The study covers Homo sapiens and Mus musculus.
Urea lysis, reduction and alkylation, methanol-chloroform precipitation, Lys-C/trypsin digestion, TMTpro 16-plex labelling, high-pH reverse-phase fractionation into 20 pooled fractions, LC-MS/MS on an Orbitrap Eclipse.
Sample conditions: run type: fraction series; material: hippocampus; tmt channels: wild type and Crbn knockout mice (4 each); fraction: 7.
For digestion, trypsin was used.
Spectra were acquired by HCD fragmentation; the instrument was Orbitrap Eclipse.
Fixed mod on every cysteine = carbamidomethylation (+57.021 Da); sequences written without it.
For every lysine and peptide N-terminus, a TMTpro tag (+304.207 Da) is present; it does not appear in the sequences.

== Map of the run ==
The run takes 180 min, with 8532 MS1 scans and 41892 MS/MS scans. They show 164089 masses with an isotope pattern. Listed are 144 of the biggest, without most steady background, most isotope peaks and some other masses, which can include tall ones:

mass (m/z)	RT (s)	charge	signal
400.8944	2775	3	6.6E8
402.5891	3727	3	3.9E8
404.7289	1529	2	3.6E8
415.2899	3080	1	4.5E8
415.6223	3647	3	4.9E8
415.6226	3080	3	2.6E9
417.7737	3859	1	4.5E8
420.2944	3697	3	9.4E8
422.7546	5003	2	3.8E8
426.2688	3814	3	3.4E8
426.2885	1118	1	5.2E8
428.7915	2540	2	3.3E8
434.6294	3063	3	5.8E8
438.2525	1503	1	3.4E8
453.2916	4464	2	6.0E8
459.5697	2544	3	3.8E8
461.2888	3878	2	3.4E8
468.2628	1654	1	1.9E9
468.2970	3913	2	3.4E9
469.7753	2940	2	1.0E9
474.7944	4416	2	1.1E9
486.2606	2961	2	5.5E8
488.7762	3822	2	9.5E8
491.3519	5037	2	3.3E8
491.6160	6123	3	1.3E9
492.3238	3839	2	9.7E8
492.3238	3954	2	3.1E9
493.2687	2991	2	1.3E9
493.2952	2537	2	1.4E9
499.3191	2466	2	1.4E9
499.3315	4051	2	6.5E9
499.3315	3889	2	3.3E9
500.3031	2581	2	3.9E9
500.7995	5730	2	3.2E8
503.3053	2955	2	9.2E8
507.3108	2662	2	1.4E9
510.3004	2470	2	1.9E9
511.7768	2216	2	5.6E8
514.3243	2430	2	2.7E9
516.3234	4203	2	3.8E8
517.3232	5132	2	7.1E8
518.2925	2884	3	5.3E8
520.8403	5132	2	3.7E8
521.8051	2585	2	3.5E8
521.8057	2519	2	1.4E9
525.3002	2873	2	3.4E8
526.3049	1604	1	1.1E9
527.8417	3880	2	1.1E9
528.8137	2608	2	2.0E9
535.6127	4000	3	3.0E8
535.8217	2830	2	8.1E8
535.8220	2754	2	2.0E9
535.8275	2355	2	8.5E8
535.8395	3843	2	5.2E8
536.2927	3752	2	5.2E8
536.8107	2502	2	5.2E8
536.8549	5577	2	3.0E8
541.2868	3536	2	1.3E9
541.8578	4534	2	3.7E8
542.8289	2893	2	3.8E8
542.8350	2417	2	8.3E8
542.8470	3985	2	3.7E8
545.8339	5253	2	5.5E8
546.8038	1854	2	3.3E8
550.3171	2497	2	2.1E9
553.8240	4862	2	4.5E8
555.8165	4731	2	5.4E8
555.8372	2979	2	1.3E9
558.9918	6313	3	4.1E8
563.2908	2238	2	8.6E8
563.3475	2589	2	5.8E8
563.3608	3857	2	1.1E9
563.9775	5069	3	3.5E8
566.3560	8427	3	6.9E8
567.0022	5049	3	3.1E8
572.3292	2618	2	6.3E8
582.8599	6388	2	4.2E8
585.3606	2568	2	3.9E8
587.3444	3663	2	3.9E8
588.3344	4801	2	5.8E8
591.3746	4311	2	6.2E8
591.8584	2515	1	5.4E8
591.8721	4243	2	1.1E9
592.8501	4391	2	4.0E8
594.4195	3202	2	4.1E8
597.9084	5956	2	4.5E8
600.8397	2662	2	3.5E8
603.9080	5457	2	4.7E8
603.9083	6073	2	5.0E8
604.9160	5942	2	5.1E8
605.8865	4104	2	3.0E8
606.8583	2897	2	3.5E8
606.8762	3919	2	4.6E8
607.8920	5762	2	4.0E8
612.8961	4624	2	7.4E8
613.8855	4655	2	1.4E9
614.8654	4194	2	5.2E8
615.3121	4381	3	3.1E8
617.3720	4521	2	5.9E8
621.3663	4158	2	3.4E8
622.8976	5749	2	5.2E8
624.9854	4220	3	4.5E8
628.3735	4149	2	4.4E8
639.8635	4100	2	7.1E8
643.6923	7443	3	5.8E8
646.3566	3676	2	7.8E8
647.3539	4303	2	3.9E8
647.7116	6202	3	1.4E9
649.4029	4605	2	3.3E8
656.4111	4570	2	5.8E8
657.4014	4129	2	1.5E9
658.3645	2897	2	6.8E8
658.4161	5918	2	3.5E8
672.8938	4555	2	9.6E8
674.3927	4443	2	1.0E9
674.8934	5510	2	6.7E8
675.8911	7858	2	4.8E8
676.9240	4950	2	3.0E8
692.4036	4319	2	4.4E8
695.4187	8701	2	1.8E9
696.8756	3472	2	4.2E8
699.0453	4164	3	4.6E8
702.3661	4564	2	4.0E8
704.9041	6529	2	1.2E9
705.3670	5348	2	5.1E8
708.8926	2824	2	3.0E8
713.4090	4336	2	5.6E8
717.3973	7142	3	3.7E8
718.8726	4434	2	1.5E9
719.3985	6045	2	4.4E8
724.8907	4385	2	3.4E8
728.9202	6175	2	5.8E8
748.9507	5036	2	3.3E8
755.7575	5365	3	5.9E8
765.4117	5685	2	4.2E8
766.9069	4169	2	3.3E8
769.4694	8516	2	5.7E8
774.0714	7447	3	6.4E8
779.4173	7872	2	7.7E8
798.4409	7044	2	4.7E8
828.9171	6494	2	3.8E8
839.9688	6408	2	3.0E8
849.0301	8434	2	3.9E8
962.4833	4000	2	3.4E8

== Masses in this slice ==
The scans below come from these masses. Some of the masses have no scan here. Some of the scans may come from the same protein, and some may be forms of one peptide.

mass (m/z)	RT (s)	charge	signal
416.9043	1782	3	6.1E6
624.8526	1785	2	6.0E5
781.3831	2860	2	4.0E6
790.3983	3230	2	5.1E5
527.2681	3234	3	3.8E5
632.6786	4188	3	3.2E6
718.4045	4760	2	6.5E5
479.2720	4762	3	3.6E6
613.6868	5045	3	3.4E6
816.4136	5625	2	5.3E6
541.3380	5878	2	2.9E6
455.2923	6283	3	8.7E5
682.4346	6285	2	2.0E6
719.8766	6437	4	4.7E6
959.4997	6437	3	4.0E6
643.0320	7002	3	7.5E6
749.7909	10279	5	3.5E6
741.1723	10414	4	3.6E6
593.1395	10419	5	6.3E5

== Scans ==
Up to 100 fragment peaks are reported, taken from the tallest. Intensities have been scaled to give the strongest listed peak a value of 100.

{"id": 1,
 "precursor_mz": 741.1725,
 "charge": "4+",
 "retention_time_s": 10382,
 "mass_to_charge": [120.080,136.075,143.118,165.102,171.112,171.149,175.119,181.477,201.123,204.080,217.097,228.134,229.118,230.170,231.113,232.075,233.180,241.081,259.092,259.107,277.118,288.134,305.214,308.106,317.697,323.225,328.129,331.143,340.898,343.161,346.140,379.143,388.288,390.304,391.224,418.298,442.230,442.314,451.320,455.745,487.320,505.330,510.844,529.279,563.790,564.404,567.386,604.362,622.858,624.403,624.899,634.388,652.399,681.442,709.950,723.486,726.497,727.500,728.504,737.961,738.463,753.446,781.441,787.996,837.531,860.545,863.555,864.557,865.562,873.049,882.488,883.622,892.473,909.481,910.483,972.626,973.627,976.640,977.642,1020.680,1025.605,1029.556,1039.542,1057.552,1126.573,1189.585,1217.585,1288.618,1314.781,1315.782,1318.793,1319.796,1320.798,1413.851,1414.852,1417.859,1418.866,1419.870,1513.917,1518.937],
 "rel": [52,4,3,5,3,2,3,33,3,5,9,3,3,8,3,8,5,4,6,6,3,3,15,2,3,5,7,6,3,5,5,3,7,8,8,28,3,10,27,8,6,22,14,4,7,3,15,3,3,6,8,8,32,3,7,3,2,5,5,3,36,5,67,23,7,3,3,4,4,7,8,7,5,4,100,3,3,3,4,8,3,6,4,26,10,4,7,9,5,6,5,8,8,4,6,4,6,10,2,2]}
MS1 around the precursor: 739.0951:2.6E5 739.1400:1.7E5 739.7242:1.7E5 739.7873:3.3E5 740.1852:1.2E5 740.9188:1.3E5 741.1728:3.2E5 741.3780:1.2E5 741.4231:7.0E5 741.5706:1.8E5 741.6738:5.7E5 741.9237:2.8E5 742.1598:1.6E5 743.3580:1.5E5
Peak annotations: [(451.320, "y1"), (883.622, "y2"), (442.314, "y2++"), (1020.680, "y3"), (510.844, "y3++"), (340.898, "y3+++"), (567.386, "y4++"), (624.899, "y5++"), (681.442, "y6++"), (709.950, "y7++"), (738.463, "y8++"), (787.996, "y9++"), (837.531, "y10++"), (873.049, "y11++"), (418.298, "b1"), (505.330, "b2"), (652.399, "b3"), (781.441, "b4"), (910.483, "b5"), (1057.552, "b6"), (1217.585, "b7"), (1288.618, "b8"), (487.320, "b2-H2O"), (634.388, "b3-H2O"), (892.473, "b5-H2O"), (1039.542, "b6-H2O"), (390.304, "a1"), (624.403, "a3"), (753.446, "a4"), (882.488, "a5"), (1029.556, "a6"), (1189.585, "a7"), (143.118, "internal AV-CO"), (171.112, "internal AV"), (201.123, "internal LD-CO"), (204.080, "internal CA-CO"), (228.134, "internal GGL"), (229.118, "internal LD"), (232.075, "internal CA"), (241.081, "internal EE-H2O"), (259.092, "internal EE"), (259.107, "internal FE-H2O"), (277.118, "internal FE"), (308.106, "internal FC"), (331.143, "internal CAV"), (343.161, "internal GGLD"), (379.143, "internal FCA"), (120.080, "immonium F"), (305.214, "intact tag")]
Leading candidate: ISFEEFCAVVGGLDIHKK (0.99)
Protein: Calcineurin subunit B type 1 (Ppp3r1, Q63810)

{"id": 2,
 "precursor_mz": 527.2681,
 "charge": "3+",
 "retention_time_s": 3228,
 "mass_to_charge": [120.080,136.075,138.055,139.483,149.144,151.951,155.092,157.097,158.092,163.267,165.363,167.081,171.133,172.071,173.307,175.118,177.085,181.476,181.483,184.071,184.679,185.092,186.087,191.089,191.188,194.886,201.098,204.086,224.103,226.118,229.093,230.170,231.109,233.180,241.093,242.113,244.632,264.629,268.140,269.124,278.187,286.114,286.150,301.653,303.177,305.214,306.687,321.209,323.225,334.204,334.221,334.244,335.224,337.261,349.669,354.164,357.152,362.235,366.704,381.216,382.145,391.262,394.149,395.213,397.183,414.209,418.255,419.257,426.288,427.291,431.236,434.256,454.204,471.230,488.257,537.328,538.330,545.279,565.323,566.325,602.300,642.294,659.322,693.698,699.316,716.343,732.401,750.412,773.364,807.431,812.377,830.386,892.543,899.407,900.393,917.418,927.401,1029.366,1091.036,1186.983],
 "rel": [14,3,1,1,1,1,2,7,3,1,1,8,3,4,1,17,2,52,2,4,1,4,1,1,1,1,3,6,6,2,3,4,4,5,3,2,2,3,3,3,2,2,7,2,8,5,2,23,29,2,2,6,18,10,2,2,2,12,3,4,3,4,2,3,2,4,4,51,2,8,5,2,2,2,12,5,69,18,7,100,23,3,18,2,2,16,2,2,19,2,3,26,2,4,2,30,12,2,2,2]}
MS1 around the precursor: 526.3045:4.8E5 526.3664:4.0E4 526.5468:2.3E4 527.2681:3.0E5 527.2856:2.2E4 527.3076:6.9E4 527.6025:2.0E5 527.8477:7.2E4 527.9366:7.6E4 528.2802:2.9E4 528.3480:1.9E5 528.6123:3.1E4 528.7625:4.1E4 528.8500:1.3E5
Peak annotations: [(175.118, "y1"), (303.177, "y2"), (431.236, "y3"), (488.257, "y4"), (244.632, "y4++"), (545.279, "y5"), (602.300, "y6"), (301.653, "y6++"), (659.322, "y7"), (716.343, "y8"), (773.364, "y9"), (830.386, "y10"), (917.418, "y11"), (362.235, "b1"), (419.257, "b2"), (566.325, "b3"), (750.412, "b5"), (807.431, "b6"), (158.092, "y1-NH3"), (286.150, "y2-NH3"), (414.209, "y3-NH3"), (471.230, "y4-NH3"), (264.629, "y5-NH3++"), (642.294, "y7-NH3"), (699.316, "y8-NH3"), (899.407, "y11-H2O"), (900.393, "y11-NH3"), (732.401, "b5-H2O"), (334.244, "a1"), (391.262, "a2"), (538.330, "a3"), (157.097, "internal PS-CO"), (167.081, "internal PS-H2O"), (172.071, "internal GGG"), (185.092, "internal PS"), (186.087, "internal GQ"), (224.103, "internal PSG-H2O"), (229.093, "internal GGGG"), (242.113, "internal PSG"), (120.080, "immonium F"), (305.214, "intact tag")]
Leading candidate: GGFPSGGGGGGGQQR (0.99)
Protein: RNA-binding protein FUS (Fus, P56959)

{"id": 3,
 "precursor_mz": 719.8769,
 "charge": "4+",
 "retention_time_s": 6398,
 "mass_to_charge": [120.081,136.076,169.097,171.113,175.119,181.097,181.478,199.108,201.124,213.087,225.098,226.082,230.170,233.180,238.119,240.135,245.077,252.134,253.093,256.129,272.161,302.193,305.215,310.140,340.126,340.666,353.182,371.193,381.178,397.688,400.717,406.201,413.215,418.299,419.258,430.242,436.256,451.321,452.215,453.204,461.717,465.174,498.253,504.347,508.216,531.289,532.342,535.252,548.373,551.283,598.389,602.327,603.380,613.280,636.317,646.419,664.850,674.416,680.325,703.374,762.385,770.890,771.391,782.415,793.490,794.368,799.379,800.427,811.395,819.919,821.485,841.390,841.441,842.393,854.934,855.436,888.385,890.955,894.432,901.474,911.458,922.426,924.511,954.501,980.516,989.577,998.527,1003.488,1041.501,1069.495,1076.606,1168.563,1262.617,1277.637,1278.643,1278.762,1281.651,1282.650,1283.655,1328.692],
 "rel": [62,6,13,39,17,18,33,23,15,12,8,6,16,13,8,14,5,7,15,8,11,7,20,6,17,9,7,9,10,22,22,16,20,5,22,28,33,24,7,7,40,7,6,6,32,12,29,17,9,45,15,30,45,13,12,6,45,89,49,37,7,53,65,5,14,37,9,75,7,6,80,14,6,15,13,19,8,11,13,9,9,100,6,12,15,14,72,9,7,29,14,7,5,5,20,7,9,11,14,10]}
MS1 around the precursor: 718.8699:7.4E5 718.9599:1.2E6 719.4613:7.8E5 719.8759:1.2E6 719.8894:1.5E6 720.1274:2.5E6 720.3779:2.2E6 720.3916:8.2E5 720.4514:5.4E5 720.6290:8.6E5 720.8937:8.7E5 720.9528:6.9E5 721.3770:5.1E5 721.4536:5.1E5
Peak annotations: [(175.119, "y1"), (430.242, "y4"), (531.289, "y5"), (602.327, "y6"), (703.374, "y7"), (800.427, "y8"), (400.717, "y8++"), (901.474, "y9"), (998.527, "y10"), (419.258, "b1"), (532.342, "b2"), (603.380, "b3"), (674.416, "b4"), (821.485, "b5"), (989.577, "b7"), (1076.606, "b8"), (1328.692, "b10"), (664.850, "b10++"), (770.890, "b12++"), (854.934, "b14++"), (413.215, "y4-NH3"), (782.415, "y8-H2O"), (980.516, "y10-H2O"), (504.347, "a2"), (646.419, "a4"), (793.490, "a5"), (169.097, "internal PA"), (171.113, "internal AV"), (181.097, "internal PT-H2O"), (199.108, "internal PT"), (213.087, "internal DP"), (225.098, "internal SH"), (238.119, "internal PAS-H2O"), (240.135, "internal PAA"), (253.093, "internal HD"), (256.129, "internal PAS"), (310.140, "internal PDP"), (340.126, "internal SHD"), (371.193, "internal TPTA"), (381.178, "internal PDPA"), (436.256, "internal PAAVP"), (452.215, "internal PDPAA"), (465.174, "internal HDPD"), (508.216, "internal PASHD"), (551.283, "internal PDPAAV"), (120.081, "immonium F"), (305.215, "intact tag"), (771.391, "b12++ 13C"), (855.436, "b14++ 13C")]
Leading candidate: NLAAFPASHDPDPAAVPTPTATPSAR (0.99)
Protein: Misshapen-like kinase 1 (Mink1, Q9JM52)

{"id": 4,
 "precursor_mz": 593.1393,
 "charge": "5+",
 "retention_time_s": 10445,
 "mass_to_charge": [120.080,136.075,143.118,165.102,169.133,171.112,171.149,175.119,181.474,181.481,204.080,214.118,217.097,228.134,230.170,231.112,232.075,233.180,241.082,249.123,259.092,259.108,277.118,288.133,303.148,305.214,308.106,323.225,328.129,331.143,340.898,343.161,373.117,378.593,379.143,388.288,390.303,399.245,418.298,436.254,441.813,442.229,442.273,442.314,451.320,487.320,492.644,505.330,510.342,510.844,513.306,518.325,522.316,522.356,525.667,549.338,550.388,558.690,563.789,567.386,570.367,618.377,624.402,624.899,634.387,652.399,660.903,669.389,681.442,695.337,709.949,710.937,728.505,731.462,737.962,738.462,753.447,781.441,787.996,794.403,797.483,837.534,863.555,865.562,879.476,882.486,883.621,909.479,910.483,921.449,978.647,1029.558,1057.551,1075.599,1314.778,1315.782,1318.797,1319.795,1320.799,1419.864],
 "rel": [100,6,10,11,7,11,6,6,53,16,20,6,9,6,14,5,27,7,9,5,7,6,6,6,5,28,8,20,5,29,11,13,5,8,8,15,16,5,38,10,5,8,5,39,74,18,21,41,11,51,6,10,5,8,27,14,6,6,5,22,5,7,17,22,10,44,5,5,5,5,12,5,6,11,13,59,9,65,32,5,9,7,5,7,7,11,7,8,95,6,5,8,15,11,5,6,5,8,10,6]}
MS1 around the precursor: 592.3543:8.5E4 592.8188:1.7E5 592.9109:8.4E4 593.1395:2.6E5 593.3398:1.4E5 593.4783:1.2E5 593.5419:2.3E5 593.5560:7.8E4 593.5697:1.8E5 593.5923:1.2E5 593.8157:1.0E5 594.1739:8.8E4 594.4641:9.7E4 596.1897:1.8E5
Same neutral mass as scan 1, at another charge. Recurring here: that scan's y3+++, y4++, y5++, y6++, y7++, y8++, y9++ and y10++.
Peak annotations: [(451.320, "y1"), (883.621, "y2"), (442.314, "y2++"), (510.844, "y3++"), (340.898, "y3+++"), (567.386, "y4++"), (378.593, "y4+++"), (624.899, "y5++"), (681.442, "y6++"), (709.949, "y7++"), (738.462, "y8++"), (492.644, "y8+++"), (787.996, "y9++"), (525.667, "y9+++"), (837.534, "y10++"), (558.690, "y10+++"), (418.298, "b1"), (505.330, "b2"), (652.399, "b3"), (781.441, "b4"), (910.483, "b5"), (1057.551, "b6"), (487.320, "b2-H2O"), (634.387, "b3-H2O"), (390.303, "a1"), (624.402, "a3"), (753.447, "a4"), (882.486, "a5"), (1029.558, "a6"), (143.118, "internal AV-CO"), (171.112, "internal AV"), (204.080, "internal CA-CO"), (214.118, "internal VGG"), (228.134, "internal GGL"), (232.075, "internal CA"), (241.082, "internal EE-H2O"), (249.123, "internal FE-CO"), (259.092, "internal EE"), (259.108, "internal FE-H2O"), (277.118, "internal FE"), (308.106, "internal FC"), (331.143, "internal CAV"), (343.161, "internal GGLD"), (379.143, "internal FCA"), (570.367, "internal HK"), (120.080, "immonium F"), (305.214, "intact tag")]
Leading candidate: ISFEEFCAVVGGLDIHKK (0.99)
Protein: Calcineurin subunit B type 1 (Ppp3r1, Q63810)

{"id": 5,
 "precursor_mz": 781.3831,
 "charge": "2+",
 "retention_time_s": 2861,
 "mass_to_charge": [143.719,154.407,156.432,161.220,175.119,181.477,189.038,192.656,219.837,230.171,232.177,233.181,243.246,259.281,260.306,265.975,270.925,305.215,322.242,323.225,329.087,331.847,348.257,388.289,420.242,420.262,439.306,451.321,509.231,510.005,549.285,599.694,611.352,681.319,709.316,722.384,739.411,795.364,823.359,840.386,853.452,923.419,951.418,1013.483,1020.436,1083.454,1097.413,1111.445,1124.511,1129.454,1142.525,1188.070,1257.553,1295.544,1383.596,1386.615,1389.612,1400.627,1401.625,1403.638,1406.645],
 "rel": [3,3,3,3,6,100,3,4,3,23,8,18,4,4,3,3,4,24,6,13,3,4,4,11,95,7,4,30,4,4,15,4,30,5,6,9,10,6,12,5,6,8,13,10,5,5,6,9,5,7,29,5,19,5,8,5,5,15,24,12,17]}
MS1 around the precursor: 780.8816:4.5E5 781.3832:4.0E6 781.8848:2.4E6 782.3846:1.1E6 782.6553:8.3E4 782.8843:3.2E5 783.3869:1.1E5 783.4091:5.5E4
Peak annotations: [(451.321, "y1"), (611.352, "y2"), (739.411, "y3"), (853.452, "y4"), (1013.483, "y5"), (1142.525, "y6"), (420.242, "b1"), (549.285, "b2"), (709.316, "b3"), (823.359, "b4"), (951.418, "b5"), (1111.445, "b6"), (722.384, "y3-NH3"), (1124.511, "y6-H2O"), (681.319, "a3"), (795.364, "a4"), (923.419, "a5"), (1083.454, "a6"), (305.215, "intact tag")]
Leading candidate: N(+0.98)ECNQCK (0.99)
Protein: RNA-binding protein FUS (Fus, P56959)

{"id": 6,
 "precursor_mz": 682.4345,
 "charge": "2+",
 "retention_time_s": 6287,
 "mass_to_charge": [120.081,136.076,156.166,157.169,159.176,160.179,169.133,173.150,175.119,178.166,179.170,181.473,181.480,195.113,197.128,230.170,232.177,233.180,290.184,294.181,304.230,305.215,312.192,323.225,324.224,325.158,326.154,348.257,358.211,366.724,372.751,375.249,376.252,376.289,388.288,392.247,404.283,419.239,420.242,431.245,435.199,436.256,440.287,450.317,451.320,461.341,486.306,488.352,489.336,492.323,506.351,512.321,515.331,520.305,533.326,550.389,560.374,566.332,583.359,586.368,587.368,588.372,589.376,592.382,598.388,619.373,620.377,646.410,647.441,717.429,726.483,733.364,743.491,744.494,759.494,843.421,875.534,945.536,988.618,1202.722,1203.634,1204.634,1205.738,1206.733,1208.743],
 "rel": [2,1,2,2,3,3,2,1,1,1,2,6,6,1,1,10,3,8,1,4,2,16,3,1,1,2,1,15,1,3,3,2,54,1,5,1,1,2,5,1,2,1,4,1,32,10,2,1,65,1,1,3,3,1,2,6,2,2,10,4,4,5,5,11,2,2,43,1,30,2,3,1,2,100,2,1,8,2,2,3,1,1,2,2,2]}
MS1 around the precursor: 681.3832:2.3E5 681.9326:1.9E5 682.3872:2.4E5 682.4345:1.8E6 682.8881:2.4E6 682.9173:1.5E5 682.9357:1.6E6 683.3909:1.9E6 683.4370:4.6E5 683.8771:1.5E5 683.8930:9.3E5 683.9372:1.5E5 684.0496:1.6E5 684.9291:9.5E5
Peak annotations: [(451.320, "y1"), (550.389, "y2"), (647.441, "y3"), (744.494, "y4"), (372.751, "y4++"), (875.534, "y5"), (988.618, "y6"), (376.252, "b1"), (489.336, "b2"), (620.377, "b3"), (717.429, "b4"), (726.483, "y4-H2O"), (348.257, "a1"), (461.341, "a2"), (592.382, "a3"), (169.133, "internal PV-CO"), (195.113, "internal PP"), (197.128, "internal PV"), (294.181, "internal PPV"), (326.154, "internal MPP"), (305.215, "intact tag")]
Leading candidate: ALMPPVK (0.99)
Protein: Rho GTPase-activating protein 12 (Arhgap12, Q8C0D4) (or a close relative)

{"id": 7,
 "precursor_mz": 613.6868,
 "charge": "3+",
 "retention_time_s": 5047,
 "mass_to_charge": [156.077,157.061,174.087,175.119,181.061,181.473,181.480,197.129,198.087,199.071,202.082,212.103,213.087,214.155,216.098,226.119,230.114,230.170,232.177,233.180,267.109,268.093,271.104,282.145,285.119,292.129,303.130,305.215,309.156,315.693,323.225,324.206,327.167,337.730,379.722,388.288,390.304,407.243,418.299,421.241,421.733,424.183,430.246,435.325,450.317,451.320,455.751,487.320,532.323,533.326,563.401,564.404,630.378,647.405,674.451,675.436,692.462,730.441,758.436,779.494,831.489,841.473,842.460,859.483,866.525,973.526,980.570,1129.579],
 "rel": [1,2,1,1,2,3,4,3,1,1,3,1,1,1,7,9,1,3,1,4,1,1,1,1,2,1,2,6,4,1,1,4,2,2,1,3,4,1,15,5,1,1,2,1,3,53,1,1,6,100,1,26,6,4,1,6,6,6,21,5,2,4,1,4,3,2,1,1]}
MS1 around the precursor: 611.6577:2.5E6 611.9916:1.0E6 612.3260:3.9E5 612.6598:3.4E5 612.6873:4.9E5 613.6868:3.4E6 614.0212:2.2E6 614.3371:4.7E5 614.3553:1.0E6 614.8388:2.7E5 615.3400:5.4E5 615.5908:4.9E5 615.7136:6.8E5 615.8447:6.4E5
Peak annotations: [(451.320, "y1"), (564.404, "y2"), (692.462, "y3"), (779.494, "y4"), (866.525, "y5"), (980.570, "y6"), (418.299, "b1"), (533.326, "b2"), (630.378, "b3"), (758.436, "b4"), (859.483, "b5"), (973.526, "b6"), (674.451, "y3-H2O"), (675.436, "y3-NH3"), (841.473, "b5-H2O"), (842.460, "b5-NH3"), (1129.579, "b8-H2O"), (390.304, "a1"), (730.441, "a4"), (831.489, "a5"), (174.087, "internal NS-CO"), (198.087, "internal TN-H2O"), (202.082, "internal NS"), (212.103, "internal QT-H2O"), (213.087, "internal DP"), (216.098, "internal TN"), (226.119, "internal PQ"), (230.114, "internal QT"), (285.119, "internal TNS-H2O"), (303.130, "internal TNS"), (309.156, "internal PQT-H2O"), (327.167, "internal PQT"), (305.215, "intact tag")]
Leading candidate: LDPQTNSSQIK (0.99)
Protein: Receptor-type tyrosine-protein phosphatase mu (Ptprm, P28828) (or a close relative)

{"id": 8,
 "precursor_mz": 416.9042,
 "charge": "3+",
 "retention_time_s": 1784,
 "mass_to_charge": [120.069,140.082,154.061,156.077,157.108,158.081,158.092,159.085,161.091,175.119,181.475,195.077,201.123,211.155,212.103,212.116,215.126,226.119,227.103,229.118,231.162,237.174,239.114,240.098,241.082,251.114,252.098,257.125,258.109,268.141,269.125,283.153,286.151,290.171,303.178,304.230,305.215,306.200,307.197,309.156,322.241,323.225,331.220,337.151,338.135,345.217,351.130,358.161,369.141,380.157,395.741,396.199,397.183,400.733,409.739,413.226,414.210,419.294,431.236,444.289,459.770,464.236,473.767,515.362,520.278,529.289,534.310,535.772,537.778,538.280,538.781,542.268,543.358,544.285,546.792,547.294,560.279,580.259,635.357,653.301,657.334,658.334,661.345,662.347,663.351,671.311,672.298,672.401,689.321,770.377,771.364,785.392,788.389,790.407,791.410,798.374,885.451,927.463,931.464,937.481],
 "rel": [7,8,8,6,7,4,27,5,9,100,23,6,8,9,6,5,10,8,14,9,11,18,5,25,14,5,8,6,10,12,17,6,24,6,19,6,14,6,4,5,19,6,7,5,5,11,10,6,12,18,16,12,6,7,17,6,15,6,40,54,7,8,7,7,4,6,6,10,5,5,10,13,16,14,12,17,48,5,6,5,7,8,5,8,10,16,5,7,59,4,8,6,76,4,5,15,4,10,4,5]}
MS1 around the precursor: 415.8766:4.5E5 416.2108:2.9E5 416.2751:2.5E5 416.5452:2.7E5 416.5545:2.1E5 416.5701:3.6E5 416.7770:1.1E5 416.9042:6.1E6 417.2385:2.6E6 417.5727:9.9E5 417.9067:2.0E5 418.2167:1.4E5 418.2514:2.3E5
Peak annotations: [(175.119, "y1"), (303.178, "y2"), (431.236, "y3"), (560.279, "y4"), (689.321, "y5"), (788.389, "y6"), (231.162, "b1++"), (345.217, "b3++"), (409.739, "b4++"), (473.767, "b5++"), (157.108, "y1-H2O"), (158.092, "y1-NH3"), (286.151, "y2-NH3"), (413.226, "y3-H2O"), (414.210, "y3-NH3"), (542.268, "y4-H2O"), (671.311, "y5-H2O"), (672.298, "y5-NH3"), (770.377, "y6-H2O"), (771.364, "y6-NH3"), (543.358, "b2-NH3"), (672.401, "b3-NH3"), (400.733, "b4-H2O++"), (529.289, "b6-NH3++"), (201.123, "internal VE-CO"), (229.118, "internal VE"), (240.098, "internal EQ-H2O"), (257.125, "internal QQ"), (258.109, "internal EQ"), (358.161, "internal VEE"), (305.215, "intact tag")]
Leading candidate: RVEEQQR (0.99)
Protein: Misshapen-like kinase 1 (Mink1, Q9JM52)

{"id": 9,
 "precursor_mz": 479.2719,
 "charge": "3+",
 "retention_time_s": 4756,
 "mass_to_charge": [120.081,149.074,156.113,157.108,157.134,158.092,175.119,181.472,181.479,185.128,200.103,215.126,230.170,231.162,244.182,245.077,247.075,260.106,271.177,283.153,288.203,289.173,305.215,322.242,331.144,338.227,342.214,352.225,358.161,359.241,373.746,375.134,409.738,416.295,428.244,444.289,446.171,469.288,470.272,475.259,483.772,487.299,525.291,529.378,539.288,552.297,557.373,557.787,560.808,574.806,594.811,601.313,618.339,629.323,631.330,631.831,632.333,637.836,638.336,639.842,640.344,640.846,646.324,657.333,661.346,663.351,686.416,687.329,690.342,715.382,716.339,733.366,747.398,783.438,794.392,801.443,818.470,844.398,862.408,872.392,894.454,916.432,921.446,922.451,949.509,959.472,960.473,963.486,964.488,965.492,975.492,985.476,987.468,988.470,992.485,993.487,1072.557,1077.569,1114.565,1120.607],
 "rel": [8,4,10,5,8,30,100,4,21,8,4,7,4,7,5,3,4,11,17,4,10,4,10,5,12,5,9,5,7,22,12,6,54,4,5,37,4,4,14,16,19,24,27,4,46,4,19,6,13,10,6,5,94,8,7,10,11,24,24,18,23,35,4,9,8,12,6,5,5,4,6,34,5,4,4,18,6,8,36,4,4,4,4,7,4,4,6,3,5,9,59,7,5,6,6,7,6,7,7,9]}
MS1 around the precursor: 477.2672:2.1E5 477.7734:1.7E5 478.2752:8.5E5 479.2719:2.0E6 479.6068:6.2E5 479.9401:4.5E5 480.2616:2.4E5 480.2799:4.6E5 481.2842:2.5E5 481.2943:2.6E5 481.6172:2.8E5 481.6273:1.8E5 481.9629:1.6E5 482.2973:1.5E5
Peak annotations: [(175.119, "y1"), (288.203, "y2"), (359.241, "y3"), (487.299, "y4"), (618.339, "y5"), (733.366, "y6"), (862.408, "y7"), (975.492, "y8"), (231.162, "b1++"), (352.225, "b3++"), (818.470, "b4"), (409.738, "b4++"), (949.509, "b5"), (475.259, "b5++"), (1077.569, "b6"), (539.288, "b6++"), (574.806, "b7++"), (157.108, "y1-H2O"), (158.092, "y1-NH3"), (271.177, "y2-NH3"), (342.214, "y3-NH3"), (469.288, "y4-H2O"), (470.272, "y4-NH3"), (601.313, "y5-NH3"), (716.339, "y6-NH3"), (844.398, "y7-H2O"), (557.373, "b2-NH3"), (686.416, "b3-NH3"), (801.443, "b4-NH3"), (157.134, "internal AL-CO"), (185.128, "internal AL"), (200.103, "internal QA"), (245.077, "internal ED"), (247.075, "internal DM"), (260.106, "internal MQ"), (331.144, "internal MQA"), (358.161, "internal LED"), (375.134, "internal DMQ"), (446.171, "internal DMQA"), (305.215, "intact tag")]
Leading candidate: RLEDMQALR (0.99)
Protein: Misshapen-like kinase 1 (Mink1, Q9JM52)

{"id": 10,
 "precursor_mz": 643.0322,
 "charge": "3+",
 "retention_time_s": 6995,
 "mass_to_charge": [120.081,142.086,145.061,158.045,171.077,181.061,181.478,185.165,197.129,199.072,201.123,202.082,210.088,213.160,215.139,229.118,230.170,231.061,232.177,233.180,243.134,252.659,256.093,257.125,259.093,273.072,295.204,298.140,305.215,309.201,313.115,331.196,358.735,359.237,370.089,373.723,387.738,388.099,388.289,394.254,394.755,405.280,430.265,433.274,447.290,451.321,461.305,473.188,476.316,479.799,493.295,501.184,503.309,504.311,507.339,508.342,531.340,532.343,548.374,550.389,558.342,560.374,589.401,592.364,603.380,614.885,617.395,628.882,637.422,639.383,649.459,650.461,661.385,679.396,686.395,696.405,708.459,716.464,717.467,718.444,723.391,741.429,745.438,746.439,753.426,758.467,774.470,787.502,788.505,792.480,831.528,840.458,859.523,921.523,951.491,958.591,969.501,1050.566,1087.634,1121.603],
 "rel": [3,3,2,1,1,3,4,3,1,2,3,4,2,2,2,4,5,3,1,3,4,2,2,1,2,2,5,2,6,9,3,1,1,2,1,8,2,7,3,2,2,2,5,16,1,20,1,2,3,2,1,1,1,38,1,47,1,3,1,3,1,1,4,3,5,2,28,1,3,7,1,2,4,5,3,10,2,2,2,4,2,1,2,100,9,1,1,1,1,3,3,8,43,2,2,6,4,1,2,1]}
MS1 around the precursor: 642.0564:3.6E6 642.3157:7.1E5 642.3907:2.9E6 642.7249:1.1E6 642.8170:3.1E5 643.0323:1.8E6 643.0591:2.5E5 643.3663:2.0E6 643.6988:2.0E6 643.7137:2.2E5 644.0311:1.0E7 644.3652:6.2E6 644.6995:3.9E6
Peak annotations: [(451.321, "y1"), (508.342, "y2"), (639.383, "y3"), (696.405, "y4"), (753.426, "y5"), (840.458, "y6"), (969.501, "y7"), (433.274, "b1"), (504.311, "b2"), (617.395, "b3"), (746.439, "b4"), (859.523, "b5"), (958.591, "b6"), (1087.634, "b7"), (951.491, "y7-H2O"), (1050.566, "y8-H2O"), (405.280, "a1"), (476.316, "a2"), (589.401, "a3"), (718.444, "a4"), (831.528, "a5"), (145.061, "internal SG"), (185.165, "internal LV-CO"), (201.123, "internal VE-CO"), (202.082, "internal SGG"), (213.160, "internal LV"), (215.139, "internal IE-CO"), (229.118, "internal VE"), (243.134, "internal IE"), (305.215, "intact tag")]
Leading candidate: QAIELVESGGMGK (0.99)
Protein: Sodium/hydrogen exchanger 1 (Slc9a1, Q61165)

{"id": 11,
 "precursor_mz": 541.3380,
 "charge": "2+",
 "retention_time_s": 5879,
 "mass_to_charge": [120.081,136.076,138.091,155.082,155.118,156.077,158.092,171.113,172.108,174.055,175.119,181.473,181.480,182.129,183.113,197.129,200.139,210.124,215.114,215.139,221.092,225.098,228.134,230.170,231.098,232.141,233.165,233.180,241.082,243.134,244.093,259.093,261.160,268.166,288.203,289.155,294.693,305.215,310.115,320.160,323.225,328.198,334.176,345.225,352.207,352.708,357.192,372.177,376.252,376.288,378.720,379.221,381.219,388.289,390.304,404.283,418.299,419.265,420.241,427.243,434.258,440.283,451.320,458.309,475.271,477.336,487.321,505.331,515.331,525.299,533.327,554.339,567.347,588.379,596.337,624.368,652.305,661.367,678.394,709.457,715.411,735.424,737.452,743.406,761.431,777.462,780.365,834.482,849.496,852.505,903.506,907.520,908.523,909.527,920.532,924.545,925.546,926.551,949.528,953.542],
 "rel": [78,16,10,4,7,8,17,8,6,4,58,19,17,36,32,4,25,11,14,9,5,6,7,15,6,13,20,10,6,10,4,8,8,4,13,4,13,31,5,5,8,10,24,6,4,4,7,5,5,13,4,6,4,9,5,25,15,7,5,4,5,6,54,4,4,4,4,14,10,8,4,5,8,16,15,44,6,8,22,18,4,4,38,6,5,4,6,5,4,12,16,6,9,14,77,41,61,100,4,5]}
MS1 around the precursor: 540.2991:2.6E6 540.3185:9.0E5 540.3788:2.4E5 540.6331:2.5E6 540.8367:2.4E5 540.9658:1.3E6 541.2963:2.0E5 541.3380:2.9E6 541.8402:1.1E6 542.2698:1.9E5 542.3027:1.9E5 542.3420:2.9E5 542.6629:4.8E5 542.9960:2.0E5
Peak annotations: [(175.119, "y1"), (232.141, "y2"), (345.225, "y3"), (458.309, "y4"), (515.331, "y5"), (678.394, "y6"), (404.283, "b1"), (567.347, "b2"), (624.368, "b3"), (737.452, "b4"), (158.092, "y1-NH3"), (215.114, "y2-NH3"), (328.198, "y3-NH3"), (661.367, "y6-NH3"), (376.288, "a1"), (709.457, "a4"), (334.176, "internal YGL"), (136.076, "immonium Y"), (305.215, "intact tag")]
Leading candidate: VYGLIGR (0.99)
Protein: Misshapen-like kinase 1 (Mink1, Q9JM52)

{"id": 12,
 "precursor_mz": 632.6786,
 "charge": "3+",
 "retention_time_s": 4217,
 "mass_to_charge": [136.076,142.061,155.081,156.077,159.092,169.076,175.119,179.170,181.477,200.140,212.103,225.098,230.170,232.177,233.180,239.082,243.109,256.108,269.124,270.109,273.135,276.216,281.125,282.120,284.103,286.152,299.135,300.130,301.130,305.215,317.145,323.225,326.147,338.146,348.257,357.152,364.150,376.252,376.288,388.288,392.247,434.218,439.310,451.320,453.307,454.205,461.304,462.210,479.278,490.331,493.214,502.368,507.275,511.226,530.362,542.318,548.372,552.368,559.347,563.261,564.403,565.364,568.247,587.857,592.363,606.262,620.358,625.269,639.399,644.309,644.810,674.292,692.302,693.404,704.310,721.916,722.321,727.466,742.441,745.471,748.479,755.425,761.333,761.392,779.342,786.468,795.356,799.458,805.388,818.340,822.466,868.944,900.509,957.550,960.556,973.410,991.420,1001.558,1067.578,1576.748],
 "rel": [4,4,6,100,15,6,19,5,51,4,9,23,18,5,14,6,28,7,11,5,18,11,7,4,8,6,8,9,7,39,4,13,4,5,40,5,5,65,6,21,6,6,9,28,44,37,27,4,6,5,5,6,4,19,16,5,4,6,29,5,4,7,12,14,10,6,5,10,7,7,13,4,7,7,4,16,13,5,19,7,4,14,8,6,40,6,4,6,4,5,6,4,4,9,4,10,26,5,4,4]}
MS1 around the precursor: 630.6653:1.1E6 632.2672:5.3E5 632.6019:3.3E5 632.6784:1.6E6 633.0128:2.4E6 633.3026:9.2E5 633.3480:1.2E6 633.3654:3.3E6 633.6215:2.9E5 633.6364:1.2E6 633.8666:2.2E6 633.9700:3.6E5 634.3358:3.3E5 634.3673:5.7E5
Peak annotations: [(156.077, "y1"), (243.109, "y2"), (300.130, "y3"), (357.152, "y4"), (454.205, "y5"), (511.226, "y6"), (568.247, "y7"), (625.269, "y8"), (722.321, "y9"), (779.342, "y10"), (991.420, "y12"), (376.252, "b1"), (453.307, "b3++"), (559.347, "b5++"), (587.857, "b6++"), (693.404, "b9++"), (721.916, "b10++"), (225.098, "y2-H2O"), (282.120, "y3-H2O"), (493.214, "y6-H2O"), (704.310, "y9-H2O"), (761.333, "y10-H2O"), (973.410, "y12-H2O"), (348.257, "a1"), (155.081, "internal GP"), (212.103, "internal GPG"), (269.124, "internal GPGG"), (270.109, "internal PDG"), (299.135, "internal PGGS"), (502.368, "internal PK-CO"), (530.362, "internal PK"), (742.441, "internal PKPD"), (799.458, "internal PKPDG"), (305.215, "intact tag")]
Leading candidate: APKPDGPGGGPGGSH (0.99)
Protein: RNA-binding protein FUS (Fus, P56959)

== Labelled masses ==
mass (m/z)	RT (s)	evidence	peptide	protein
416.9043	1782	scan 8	RVEEQQR	Mink1
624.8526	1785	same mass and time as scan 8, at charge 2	RVEEQQR	Mink1
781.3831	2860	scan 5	N(+0.98)ECNQCK	Fus
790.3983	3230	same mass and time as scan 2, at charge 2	GGFPSGGGGGGGQQR	Fus
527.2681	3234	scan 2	GGFPSGGGGGGGQQR	Fus
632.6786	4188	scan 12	APKPDGPGGGPGGSH	Fus
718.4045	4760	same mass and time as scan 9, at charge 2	RLEDMQALR	Mink1
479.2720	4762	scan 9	RLEDMQALR	Mink1
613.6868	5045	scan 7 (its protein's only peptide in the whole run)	LDPQTNSSQIK	Ptprm (or a close relative) (rests on one peptide)
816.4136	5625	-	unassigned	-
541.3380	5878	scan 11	VYGLIGR	Mink1
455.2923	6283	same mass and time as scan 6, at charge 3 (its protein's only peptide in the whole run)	ALMPPVK	Arhgap12 (or a close relative) (rests on one peptide)
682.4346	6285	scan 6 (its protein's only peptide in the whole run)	ALMPPVK	Arhgap12 (or a close relative) (rests on one peptide)
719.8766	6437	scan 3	NLAAFPASHDPDPAAVPTPTATPSAR	Mink1
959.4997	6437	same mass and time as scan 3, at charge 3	NLAAFPASHDPDPAAVPTPTATPSAR	Mink1
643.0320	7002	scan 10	QAIELVESGGMGK	Slc9a1
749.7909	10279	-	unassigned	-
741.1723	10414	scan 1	ISFEEFCAVVGGLDIHKK	Ppp3r1
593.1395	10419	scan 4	ISFEEFCAVVGGLDIHKK	Ppp3r1

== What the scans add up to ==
- Scans 2, 5 and 12: 3 peptides of RNA-binding protein FUS (Fus, P56959). These scans cover residues 401-415 and 435-456 of its 518 residues.
- Scans 3, 8, 9 and 11: 4 peptides of Misshapen-like kinase 1 (Mink1, Q9JM52). These scans cover residues 407-413, 429-437, 611-636 and 1027-1033 of its 1308 residues.